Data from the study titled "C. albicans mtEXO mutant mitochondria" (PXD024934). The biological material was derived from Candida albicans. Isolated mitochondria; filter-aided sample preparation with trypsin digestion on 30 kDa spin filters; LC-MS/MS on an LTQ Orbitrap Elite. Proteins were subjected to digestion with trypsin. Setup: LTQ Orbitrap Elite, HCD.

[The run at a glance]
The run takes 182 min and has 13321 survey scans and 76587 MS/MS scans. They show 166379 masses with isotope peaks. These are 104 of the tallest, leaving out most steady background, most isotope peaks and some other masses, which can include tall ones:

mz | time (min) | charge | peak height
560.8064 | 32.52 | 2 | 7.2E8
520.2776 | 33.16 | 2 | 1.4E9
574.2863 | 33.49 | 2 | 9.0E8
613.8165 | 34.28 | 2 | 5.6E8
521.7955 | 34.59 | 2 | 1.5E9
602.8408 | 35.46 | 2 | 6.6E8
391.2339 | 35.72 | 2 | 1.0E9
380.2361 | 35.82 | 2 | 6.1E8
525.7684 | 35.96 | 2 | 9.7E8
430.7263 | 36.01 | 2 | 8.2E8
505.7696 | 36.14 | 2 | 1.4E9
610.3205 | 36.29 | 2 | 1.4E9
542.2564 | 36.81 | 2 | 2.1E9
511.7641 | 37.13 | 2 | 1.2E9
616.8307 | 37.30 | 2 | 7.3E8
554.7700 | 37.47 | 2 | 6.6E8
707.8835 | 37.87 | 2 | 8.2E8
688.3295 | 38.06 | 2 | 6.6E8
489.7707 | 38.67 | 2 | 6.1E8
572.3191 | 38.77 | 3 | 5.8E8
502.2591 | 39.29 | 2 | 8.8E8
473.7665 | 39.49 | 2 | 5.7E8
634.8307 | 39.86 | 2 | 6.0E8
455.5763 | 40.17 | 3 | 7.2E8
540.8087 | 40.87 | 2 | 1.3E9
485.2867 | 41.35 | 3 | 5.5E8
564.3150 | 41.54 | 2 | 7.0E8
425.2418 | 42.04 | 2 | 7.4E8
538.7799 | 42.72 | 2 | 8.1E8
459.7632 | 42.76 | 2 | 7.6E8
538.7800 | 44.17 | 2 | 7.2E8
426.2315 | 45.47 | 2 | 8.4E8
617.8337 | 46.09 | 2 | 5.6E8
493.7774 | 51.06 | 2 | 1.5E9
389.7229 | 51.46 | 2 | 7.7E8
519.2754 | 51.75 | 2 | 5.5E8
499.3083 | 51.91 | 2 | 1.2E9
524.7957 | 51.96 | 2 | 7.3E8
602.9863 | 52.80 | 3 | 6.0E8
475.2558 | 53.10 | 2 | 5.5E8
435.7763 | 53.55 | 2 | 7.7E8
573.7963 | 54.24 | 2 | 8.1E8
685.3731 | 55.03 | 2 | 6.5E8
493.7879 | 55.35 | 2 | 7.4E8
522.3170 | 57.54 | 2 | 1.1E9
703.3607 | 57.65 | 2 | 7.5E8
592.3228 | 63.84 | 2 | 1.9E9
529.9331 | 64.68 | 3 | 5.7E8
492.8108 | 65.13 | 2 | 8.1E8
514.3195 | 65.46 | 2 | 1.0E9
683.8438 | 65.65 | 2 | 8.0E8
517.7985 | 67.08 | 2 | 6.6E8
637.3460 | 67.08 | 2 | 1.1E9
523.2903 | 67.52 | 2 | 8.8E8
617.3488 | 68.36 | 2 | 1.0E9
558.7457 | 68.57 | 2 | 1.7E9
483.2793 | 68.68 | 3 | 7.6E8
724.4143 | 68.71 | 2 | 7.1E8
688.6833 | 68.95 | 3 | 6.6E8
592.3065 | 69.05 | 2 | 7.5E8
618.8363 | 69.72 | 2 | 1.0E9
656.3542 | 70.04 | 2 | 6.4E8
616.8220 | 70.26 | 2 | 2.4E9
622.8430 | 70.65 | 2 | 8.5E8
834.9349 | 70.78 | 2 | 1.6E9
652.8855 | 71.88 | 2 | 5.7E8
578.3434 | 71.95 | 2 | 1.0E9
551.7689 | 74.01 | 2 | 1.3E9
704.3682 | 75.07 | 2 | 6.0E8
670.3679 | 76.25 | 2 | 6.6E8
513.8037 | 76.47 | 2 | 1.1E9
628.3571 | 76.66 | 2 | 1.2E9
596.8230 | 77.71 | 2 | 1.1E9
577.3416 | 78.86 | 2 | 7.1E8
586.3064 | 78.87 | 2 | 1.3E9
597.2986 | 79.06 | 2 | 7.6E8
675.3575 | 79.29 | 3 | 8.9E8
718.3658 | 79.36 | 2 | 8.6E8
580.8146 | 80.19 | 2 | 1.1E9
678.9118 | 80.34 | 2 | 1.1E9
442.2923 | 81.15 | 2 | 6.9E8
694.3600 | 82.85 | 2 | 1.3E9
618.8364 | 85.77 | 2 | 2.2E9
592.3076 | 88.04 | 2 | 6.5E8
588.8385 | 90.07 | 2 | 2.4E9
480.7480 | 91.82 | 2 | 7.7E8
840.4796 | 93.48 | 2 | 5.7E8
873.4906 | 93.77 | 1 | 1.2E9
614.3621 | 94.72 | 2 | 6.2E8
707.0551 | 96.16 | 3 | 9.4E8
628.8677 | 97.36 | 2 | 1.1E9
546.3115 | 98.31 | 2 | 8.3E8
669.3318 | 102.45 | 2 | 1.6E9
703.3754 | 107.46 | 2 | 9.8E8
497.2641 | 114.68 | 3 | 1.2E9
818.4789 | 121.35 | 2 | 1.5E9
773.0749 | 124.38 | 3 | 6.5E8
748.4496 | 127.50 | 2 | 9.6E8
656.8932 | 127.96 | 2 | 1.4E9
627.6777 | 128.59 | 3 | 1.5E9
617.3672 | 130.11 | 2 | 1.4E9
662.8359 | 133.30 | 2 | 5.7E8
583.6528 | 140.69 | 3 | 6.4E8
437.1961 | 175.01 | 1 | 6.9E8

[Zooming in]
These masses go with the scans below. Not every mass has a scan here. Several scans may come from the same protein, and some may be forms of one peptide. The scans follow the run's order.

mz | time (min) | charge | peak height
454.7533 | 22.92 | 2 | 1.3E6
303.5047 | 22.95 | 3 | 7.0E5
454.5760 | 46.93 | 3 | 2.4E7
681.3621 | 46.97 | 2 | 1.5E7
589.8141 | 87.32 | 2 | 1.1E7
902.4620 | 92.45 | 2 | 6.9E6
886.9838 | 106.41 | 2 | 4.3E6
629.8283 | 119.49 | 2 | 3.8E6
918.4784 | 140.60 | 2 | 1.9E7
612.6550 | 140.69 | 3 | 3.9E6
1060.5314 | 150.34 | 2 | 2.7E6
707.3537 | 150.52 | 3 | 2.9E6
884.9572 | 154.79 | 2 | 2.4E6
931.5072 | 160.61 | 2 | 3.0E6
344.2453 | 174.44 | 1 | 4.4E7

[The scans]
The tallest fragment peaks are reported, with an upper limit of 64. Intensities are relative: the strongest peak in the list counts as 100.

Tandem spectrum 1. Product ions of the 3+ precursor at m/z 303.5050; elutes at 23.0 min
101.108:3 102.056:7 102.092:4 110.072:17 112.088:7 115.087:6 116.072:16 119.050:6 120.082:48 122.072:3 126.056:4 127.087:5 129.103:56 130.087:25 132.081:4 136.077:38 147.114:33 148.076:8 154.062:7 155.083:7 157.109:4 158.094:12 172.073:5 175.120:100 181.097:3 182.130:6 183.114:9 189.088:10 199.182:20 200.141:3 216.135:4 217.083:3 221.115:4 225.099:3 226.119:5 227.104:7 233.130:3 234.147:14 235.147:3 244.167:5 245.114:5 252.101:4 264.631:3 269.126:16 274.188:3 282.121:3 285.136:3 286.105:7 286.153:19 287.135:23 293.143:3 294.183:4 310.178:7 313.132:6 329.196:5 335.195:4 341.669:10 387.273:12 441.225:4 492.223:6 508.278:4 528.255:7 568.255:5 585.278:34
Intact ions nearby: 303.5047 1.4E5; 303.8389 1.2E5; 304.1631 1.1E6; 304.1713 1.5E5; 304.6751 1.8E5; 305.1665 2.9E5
Ranked matches:
1) LIPGSHER (99%)
Source protein: K Homology domain-containing protein (CAALFM_C603380WA, A0A1D8PQ55)
Annotated peaks: [(175.120, "y1+ +R"), (441.225, "y3+ +HE"), (221.115, "y3++"), (528.255, "y4+ +S"), (264.631, "y4++"), (585.278, "y5+ +G"), (293.143, "y5++"), (341.669, "y6++ +P"), (157.109, "y1-H2O+"), (158.094, "y1-NH3+"), (286.153, "y2-H2O+"), (287.135, "y2-NH3+"), (568.255, "y5-NH3+"), (199.182, "a2+"), (282.121, "int. GSH"), (102.056, "E immonium"), (110.072, "H immonium"), (112.088, "R-NH3 immonium")]

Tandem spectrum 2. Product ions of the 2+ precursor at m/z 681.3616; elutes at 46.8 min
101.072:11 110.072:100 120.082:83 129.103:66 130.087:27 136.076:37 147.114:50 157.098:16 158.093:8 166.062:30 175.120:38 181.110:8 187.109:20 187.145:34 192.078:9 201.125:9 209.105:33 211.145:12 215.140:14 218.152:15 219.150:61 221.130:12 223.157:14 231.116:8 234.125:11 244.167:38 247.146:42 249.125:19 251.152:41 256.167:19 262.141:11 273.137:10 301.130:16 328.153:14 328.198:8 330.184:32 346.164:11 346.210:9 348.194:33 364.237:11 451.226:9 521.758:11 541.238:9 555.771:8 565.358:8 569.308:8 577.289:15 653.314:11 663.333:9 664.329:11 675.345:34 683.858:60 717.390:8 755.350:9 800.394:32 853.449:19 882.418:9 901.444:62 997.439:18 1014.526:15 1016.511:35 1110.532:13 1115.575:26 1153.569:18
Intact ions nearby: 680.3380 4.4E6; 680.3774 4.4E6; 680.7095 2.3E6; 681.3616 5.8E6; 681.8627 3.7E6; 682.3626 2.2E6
Ranked matches:
1) VFTITGSSHAVDK (99%)
Source protein: K Homology domain-containing protein (CAALFM_C603380WA, A0A1D8PQ55)
Annotated peaks: [(147.114, "y1+ +K"), (262.141, "y2+ +D"), (569.308, "y5+ +HAV"), (800.394, "y8+ +GSS"), (901.444, "y9+ +T"), (451.226, "y9++"), (1014.526, "y10+ +I"), (1115.575, "y11+ +T"), (247.146, "b2+ +VF"), (348.194, "b3+ +T"), (129.103, "y1-H2O+"), (130.087, "y1-NH3+"), (330.184, "b3-H2O+"), (219.150, "a2+"), (110.072, "H immonium"), (120.082, "F immonium")]
Apparently also in the isolation window: AHHYSLSEYVR (2+, m/z 681.34): y1+ 175.120, b2+ 209.105, b3+ 346.164, y7+ 853.449, y8+ 1016.511, y9+ 1153.569

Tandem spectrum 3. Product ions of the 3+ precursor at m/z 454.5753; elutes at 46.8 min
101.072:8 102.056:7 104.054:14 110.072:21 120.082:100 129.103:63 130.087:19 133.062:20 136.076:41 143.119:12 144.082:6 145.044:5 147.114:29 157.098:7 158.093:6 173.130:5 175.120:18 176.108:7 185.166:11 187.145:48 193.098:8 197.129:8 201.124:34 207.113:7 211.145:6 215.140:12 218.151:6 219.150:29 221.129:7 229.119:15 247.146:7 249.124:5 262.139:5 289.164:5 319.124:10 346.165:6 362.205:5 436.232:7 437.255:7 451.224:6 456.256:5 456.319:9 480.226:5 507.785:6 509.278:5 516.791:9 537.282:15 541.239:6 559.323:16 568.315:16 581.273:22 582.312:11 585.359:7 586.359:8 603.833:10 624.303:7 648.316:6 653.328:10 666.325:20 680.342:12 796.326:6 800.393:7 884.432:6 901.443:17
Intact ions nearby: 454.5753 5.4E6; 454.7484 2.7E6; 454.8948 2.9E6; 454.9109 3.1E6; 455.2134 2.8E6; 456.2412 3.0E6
The same neutral mass as scan 2, in a different charge state and at about the same time. Recurring here: that scan's b2+, y1+, y2+, y8+, y9+ and y9++.
Ranked matches:
1) VFTITGSSHAVDK (90%)
Source protein: K Homology domain-containing protein (CAALFM_C603380WA, A0A1D8PQ55)
Annotated peaks: [(147.114, "y1+ +K"), (262.139, "y2+ +D"), (800.393, "y8+"), (901.443, "y9+ +T"), (451.224, "y9++"), (247.146, "b2+ +VF"), (129.103, "y1-H2O+"), (130.087, "y1-NH3+"), (219.150, "a2+"), (110.072, "H immonium"), (120.082, "F immonium")]

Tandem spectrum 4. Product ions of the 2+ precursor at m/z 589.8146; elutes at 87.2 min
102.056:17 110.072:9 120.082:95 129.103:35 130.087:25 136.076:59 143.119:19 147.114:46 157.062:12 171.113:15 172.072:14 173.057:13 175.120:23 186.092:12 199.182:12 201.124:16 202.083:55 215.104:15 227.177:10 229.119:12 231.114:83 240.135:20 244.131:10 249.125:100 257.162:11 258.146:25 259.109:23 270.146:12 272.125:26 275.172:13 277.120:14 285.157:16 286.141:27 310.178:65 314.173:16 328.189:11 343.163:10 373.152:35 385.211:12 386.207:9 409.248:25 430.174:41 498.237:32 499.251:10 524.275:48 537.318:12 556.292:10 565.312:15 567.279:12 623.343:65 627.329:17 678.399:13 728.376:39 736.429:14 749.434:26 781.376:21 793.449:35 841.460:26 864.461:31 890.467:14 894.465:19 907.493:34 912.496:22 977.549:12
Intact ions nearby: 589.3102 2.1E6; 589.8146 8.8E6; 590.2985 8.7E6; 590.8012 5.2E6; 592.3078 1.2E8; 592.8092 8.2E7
Ranked matches:
1) SNIDALINYR (90%)
Source protein: K Homology domain-containing protein (CAALFM_C603380WA, A0A1D8PQ55)
Annotated peaks: [(175.120, "y1+ +R"), (565.312, "y4+ +INY"), (678.399, "y5+ +L"), (749.434, "y6+ +A"), (864.461, "y7+ +D"), (977.549, "y8+ +I"), (202.083, "b2+ +SN"), (136.076, "Y immonium")]

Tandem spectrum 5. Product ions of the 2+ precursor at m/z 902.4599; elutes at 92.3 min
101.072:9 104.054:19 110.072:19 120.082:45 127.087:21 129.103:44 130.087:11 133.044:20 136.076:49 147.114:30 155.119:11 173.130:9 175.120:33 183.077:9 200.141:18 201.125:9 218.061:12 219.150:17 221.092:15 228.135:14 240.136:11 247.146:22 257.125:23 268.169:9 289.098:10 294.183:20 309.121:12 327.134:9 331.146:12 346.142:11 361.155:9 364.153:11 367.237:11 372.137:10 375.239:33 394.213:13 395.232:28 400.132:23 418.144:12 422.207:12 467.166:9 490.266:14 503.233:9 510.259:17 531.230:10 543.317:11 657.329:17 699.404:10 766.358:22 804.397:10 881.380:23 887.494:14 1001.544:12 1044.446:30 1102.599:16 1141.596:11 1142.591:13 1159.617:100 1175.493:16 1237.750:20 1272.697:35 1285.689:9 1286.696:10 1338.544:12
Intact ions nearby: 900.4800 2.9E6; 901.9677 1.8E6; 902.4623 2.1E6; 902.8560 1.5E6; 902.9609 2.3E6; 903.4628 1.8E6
Ranked matches:
1) EAGC[+57.0215]LIGTNGQVIDSIR with an M+1 precursor (99%)
Source protein: K Homology domain-containing protein (CAALFM_C603380WA, A0A1D8PQ55)
Annotated peaks: [(175.120, "y1+ +R"), (375.239, "y3+ +SI"), (490.266, "y4+ +D"), (887.494, "y8+"), (1001.544, "y9+ +N"), (1102.599, "y10+ +T"), (1159.617, "y11+ +G"), (1272.697, "y12+ +I"), (418.144, "b4+"), (531.230, "b5+ +L"), (1141.596, "y11-H2O+"), (1142.591, "y11-NH3+"), (183.077, "b2-H2O+"), (400.132, "b4-H2O+"), (503.233, "a5+"), (289.098, "int. AGC[+57.0215]"), (331.146, "int. GC[+57.0215]L"), (101.072, "Q immonium"), (133.044, "C(cam) immonium")]

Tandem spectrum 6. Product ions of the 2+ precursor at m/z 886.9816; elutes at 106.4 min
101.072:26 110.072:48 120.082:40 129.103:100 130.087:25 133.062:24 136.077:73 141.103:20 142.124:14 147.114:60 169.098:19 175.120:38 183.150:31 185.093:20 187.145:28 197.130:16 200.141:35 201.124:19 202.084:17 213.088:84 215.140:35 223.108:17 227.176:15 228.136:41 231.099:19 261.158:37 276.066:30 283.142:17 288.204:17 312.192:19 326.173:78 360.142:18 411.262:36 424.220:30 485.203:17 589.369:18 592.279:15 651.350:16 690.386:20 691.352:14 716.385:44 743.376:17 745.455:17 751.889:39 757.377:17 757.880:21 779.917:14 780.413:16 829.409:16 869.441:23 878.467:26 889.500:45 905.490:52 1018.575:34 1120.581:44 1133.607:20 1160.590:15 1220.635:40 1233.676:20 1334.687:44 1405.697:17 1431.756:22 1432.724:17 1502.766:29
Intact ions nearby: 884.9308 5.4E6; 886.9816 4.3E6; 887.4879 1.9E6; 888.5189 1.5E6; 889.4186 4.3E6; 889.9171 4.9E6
Ranked matches:
1) LTPDLINQNLNLYNK (99%)
Source protein: Uncharacterized protein (CAALFM_C701500WA, Q5AGV9)
Annotated peaks: [(147.114, "y1+ +K"), (261.158, "y2+ +N"), (424.220, "y3+ +Y"), (651.350, "y5+ +NL"), (878.467, "y7+ +NL"), (1120.581, "y9+ +NQ"), (1233.676, "y10+ +I"), (779.917, "y13++ +PDL"), (215.140, "b2+ +LT"), (312.192, "b3+ +P"), (129.103, "y1-H2O+"), (130.087, "y1-NH3+"), (197.130, "b2-H2O+"), (187.145, "a2+"), (326.173, "int. PDL"), (101.072, "Q immonium"), (136.077, "Y immonium"), (780.413, "y13++ iso1")]

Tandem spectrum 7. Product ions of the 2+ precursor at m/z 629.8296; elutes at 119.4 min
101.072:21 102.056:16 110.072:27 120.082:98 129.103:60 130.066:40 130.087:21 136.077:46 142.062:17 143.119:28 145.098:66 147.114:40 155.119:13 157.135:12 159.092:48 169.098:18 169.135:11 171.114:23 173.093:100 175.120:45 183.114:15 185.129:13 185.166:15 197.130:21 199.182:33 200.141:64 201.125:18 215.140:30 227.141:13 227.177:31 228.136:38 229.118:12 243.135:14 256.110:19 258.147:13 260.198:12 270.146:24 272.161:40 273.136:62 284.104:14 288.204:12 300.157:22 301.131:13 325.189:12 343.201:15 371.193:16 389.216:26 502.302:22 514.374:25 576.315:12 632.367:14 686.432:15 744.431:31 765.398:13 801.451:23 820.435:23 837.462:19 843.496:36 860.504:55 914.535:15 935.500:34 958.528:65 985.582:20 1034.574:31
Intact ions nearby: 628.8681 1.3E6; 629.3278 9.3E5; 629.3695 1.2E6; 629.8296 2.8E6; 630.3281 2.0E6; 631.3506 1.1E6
Ranked matches:
1) NWDVDDIIIR (99%)
Source protein: Uncharacterized protein (CAALFM_C701500WA, Q5AGV9)
Annotated peaks: [(175.120, "y1+ +R"), (288.204, "y2+ +I"), (514.374, "y4+ +II"), (744.431, "y6+ +DD"), (843.496, "y7+ +V"), (958.528, "y8+ +D"), (301.131, "b2+ +NW"), (284.104, "b2-NH3+"), (273.136, "a2+"), (159.092, "W immonium")]
Apparently also in the isolation window: TAVALDAILNQK (2+, m/z 628.87): y1+ 147.114, b2+ 173.093, b3+ 272.161, b4+ 343.201, y3+ 389.216, y4+ 502.302, y7+ 801.451, y8+ 914.535

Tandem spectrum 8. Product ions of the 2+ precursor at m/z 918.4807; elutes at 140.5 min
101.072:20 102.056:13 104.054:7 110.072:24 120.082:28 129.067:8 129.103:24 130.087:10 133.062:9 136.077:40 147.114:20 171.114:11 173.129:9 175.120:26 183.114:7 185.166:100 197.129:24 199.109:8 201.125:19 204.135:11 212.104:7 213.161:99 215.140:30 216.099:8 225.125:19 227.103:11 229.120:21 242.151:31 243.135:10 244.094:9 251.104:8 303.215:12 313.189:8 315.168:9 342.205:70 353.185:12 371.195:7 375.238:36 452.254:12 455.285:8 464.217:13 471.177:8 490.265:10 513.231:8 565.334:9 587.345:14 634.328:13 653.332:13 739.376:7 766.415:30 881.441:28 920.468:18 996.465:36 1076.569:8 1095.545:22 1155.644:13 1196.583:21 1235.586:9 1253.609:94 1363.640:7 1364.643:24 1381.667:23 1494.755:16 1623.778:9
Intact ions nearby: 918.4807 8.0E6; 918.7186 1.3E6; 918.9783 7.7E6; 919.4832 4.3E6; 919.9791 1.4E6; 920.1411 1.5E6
Ranked matches:
1) LVELQGTVDDLYDSLR (99%)
Source protein: K Homology domain-containing protein (CAALFM_C603380WA, A0A1D8PQ55)
Annotated peaks: [(175.120, "y1+ +R"), (375.238, "y3+ +SL"), (490.265, "y4+ +D"), (653.332, "y5+ +Y"), (766.415, "y6+ +L"), (881.441, "y7+ +D"), (996.465, "y8+ +D"), (1095.545, "y9+ +V"), (1196.583, "y10+ +T"), (1253.609, "y11+ +G"), (1381.667, "y12+ +Q"), (1494.755, "y13+ +L"), (213.161, "b2+ +LV"), (342.205, "b3+ +E"), (455.285, "b4+ +L"), (1364.643, "y12-NH3+"), (565.334, "b5-H2O+"), (185.166, "a2+"), (173.129, "int. TV-CO"), (183.114, "int. TV-H2O"), (201.125, "int. TV"), (215.140, "int. EL-CO"), (225.125, "int. EL-H2O"), (229.120, "int. VE"), (242.151, "int. LQ"), (243.135, "int. EL"), (353.185, "int. ELQ-H2O"), (371.195, "int. ELQ"), (101.072, "Q immonium"), (102.056, "E immonium"), (136.077, "Y immonium")]

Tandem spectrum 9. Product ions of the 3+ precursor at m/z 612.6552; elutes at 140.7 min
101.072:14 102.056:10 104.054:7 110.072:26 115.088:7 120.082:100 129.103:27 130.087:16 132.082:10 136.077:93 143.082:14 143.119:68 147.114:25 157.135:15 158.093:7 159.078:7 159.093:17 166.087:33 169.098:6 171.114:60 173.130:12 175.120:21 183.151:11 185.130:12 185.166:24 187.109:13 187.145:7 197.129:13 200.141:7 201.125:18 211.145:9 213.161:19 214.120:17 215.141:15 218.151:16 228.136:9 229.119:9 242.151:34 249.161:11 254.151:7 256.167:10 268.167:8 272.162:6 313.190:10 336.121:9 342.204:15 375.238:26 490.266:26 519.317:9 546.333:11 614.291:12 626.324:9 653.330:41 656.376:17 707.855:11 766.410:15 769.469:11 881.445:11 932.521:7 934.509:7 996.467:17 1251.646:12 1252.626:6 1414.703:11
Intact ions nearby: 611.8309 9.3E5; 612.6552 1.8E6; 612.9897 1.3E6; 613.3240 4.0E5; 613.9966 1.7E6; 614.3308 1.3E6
Same neutral mass as scan 8, at another charge and at about the same time. Shared peaks include scan 8's b3+, y1+, y3+, y4+, y5+, y6+, y7+ and y8+.
Ranked matches:
1) LVELQGTVDDLYDSLR (99%)
Source protein: K Homology domain-containing protein (CAALFM_C603380WA, A0A1D8PQ55)
Annotated peaks: [(175.120, "y1+ +R"), (375.238, "y3+ +SL"), (490.266, "y4+ +D"), (653.330, "y5+ +Y"), (766.410, "y6+ +L"), (881.445, "y7+ +D"), (996.467, "y8+ +D"), (213.161, "b2+ +LV"), (342.204, "b3+ +E"), (158.093, "y1-NH3+"), (185.166, "a2+"), (101.072, "Q immonium"), (102.056, "E immonium"), (136.077, "Y immonium")]

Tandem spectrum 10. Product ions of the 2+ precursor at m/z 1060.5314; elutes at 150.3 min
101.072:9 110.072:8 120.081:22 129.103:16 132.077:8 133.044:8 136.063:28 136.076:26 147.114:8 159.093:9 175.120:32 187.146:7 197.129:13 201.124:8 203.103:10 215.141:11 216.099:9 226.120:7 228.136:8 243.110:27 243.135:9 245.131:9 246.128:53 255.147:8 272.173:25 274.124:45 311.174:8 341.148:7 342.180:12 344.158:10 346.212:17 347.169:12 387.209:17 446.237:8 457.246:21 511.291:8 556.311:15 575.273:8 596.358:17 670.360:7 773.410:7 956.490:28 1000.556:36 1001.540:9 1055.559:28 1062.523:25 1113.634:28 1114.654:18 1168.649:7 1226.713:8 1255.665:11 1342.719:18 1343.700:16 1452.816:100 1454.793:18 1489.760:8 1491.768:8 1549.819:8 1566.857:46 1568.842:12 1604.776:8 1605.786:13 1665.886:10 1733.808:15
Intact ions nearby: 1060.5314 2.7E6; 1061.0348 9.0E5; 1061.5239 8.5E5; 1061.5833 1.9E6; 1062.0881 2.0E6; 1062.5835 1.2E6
Ranked matches:
1) C[+57.0215]LIEDFSSIVGTTYYVPR (99%)
Source protein: K Homology domain-containing protein (CAALFM_C603380WA, A0A1D8PQ55)
Annotated peaks: [(175.120, "y1+ +R"), (272.173, "y2+ +P"), (956.490, "y8+"), (1055.559, "y9+ +V"), (1168.649, "y10+ +I"), (1255.665, "y11+ +S"), (1342.719, "y12+ +S"), (1489.760, "y13+ +F"), (1604.776, "y14+ +D"), (274.124, "b2+ +C[+57.0215]L"), (387.209, "b3+ +I"), (255.147, "y2-NH3+"), (133.044, "a1+"), (246.128, "a2+"), (120.081, "F immonium"), (136.076, "Y immonium"), (1605.786, "y14+ iso1")]

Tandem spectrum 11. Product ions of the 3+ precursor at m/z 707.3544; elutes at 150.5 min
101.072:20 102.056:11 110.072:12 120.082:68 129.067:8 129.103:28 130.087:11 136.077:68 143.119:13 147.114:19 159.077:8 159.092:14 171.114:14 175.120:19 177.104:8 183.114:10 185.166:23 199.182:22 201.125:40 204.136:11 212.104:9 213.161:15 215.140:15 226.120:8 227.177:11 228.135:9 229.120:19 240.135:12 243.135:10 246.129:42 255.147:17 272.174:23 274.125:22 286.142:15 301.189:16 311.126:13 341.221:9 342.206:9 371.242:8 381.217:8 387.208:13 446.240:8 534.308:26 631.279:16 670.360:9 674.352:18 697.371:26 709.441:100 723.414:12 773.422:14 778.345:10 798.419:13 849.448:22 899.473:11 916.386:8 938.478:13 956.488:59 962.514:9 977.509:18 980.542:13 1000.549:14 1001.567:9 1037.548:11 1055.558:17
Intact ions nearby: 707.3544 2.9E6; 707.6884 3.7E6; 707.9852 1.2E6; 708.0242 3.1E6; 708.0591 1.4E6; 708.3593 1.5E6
Same neutral mass as scan 10, in a different charge state and at about the same time. The peaks in common include scan 10's b2+, b3+, y1+, y2+, y8+ and y9+.
Ranked matches:
1) C[+57.0215]LIEDFSSIVGTTYYVPR (99%)
Source protein: K Homology domain-containing protein (CAALFM_C603380WA, A0A1D8PQ55)
Annotated peaks: [(175.120, "y1+ +R"), (272.174, "y2+ +P"), (371.242, "y3+ +V"), (534.308, "y4+ +Y"), (697.371, "y5+ +Y"), (798.419, "y6+ +T"), (899.473, "y7+ +T"), (956.488, "y8+ +G"), (1055.558, "y9+ +V"), (274.125, "b2+ +C[+57.0215]L"), (387.208, "b3+ +I"), (631.279, "b5+ +ED"), (778.345, "b6+ +F"), (255.147, "y2-NH3+"), (938.478, "y8-H2O+"), (1037.548, "y9-H2O+"), (246.129, "a2+"), (159.077, "int. GT"), (183.114, "int. SI-H2O"), (185.166, "int. IV-CO"), (199.182, "int. LI-CO"), (201.125, "int. SI"), (213.161, "int. IV"), (215.140, "int. IE-CO"), (227.177, "int. LI"), (243.135, "int. IE"), (102.056, "E immonium"), (120.082, "F immonium"), (136.077, "Y immonium")]

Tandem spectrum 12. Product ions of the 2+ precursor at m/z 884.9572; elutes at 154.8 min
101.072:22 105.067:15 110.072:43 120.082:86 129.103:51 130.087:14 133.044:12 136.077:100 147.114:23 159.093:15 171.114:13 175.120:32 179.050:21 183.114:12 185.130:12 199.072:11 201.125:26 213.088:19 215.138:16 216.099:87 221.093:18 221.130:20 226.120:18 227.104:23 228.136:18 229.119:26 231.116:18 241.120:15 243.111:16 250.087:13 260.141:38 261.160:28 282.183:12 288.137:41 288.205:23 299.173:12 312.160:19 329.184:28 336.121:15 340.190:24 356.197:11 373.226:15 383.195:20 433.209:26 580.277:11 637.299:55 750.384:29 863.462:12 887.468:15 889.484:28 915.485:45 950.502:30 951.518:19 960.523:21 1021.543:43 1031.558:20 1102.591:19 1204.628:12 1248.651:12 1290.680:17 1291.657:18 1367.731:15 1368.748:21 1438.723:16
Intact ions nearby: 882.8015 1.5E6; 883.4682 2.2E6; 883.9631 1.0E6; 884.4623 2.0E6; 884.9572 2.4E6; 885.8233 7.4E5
Ranked matches: unknown

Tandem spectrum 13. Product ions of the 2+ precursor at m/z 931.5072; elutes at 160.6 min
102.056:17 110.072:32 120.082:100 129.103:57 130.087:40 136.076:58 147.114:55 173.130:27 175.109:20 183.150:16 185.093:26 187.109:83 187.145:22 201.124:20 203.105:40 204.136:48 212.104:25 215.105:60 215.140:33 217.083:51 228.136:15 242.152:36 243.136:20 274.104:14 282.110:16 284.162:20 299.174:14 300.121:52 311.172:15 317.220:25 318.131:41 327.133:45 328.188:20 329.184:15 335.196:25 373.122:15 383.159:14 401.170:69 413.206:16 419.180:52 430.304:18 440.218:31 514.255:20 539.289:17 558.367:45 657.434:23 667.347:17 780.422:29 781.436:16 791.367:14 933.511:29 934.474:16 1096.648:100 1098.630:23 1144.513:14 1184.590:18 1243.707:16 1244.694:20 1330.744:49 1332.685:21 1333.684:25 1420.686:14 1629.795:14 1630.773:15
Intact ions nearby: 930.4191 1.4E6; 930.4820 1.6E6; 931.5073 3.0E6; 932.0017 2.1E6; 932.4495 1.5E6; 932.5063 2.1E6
Ranked matches:
1) TTDTISFPNDIVGALIGK (99%)
Source protein: K Homology domain-containing protein (CAALFM_C603380WA, A0A1D8PQ55)
Annotated peaks: [(147.114, "y1+ +K"), (204.136, "y2+ +G"), (317.220, "y3+ +I"), (430.304, "y4+ +L"), (558.367, "y6+ +GA"), (657.434, "y7+ +V"), (1096.648, "y11+"), (1243.707, "y12+ +F"), (1330.744, "y13+ +S"), (203.105, "b2+ +TT"), (318.131, "b3+ +D"), (419.180, "b4+ +T"), (129.103, "y1-H2O+"), (130.087, "y1-NH3+"), (187.109, "y2-NH3+"), (185.093, "b2-H2O+"), (300.121, "b3-H2O+"), (401.170, "b4-H2O+"), (514.255, "b5-H2O+"), (175.109, "a2+"), (173.130, "int. IS-CO"), (187.145, "int. TI-CO"), (201.124, "int. IS"), (212.104, "int. PN"), (215.140, "int. TI"), (217.083, "int. TD"), (228.136, "int. VGA"), (242.152, "int. GAL"), (327.133, "int. PND"), (328.188, "int. DIV"), (440.218, "int. PNDI"), (539.289, "int. PNDIV"), (120.082, "F immonium")]

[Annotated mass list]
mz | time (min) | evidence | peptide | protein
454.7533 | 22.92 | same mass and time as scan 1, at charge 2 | LIPGSHER | K Homology domain-containing protein (A0A1D8PQ55)
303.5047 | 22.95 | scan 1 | LIPGSHER | K Homology domain-containing protein (A0A1D8PQ55)
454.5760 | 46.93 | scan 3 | VFTITGSSHAVDK | K Homology domain-containing protein (A0A1D8PQ55)
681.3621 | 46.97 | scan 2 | VFTITGSSHAVDK | K Homology domain-containing protein (A0A1D8PQ55)
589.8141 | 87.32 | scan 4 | SNIDALINYR | K Homology domain-containing protein (A0A1D8PQ55)
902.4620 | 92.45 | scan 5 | EAGC[+57.0215]LIGTNGQVIDSIR with an M+1 precursor | K Homology domain-containing protein (A0A1D8PQ55)
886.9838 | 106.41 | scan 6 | LTPDLINQNLNLYNK | Uncharacterized protein (Q5AGV9)
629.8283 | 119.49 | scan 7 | NWDVDDIIIR | Uncharacterized protein (Q5AGV9)
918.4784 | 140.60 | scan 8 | LVELQGTVDDLYDSLR | K Homology domain-containing protein (A0A1D8PQ55)
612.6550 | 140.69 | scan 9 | LVELQGTVDDLYDSLR | K Homology domain-containing protein (A0A1D8PQ55)
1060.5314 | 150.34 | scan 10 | C[+57.0215]LIEDFSSIVGTTYYVPR | K Homology domain-containing protein (A0A1D8PQ55)
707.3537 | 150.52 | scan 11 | C[+57.0215]LIEDFSSIVGTTYYVPR | K Homology domain-containing protein (A0A1D8PQ55)
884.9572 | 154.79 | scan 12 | not assigned | -
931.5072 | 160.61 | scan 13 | TTDTISFPNDIVGALIGK | K Homology domain-containing protein (A0A1D8PQ55)
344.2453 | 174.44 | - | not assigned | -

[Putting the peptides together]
- Scans 1, 2, 3, 4, 5, 8, 9, 10, 11 and 13: 7 peptides of K Homology domain-containing protein (CAALFM_C603380WA, A0A1D8PQ55). These scans cover residues 64-73, 80-96, 108-115, 210-225, 230-247, 287-304 and 333-345 of its 368 residues.
- Scans 6 and 7: 2 peptides of Uncharacterized protein (CAALFM_C701500WA, Q5AGV9). These scans cover residues 372-386 and 401-410 of its 436 residues.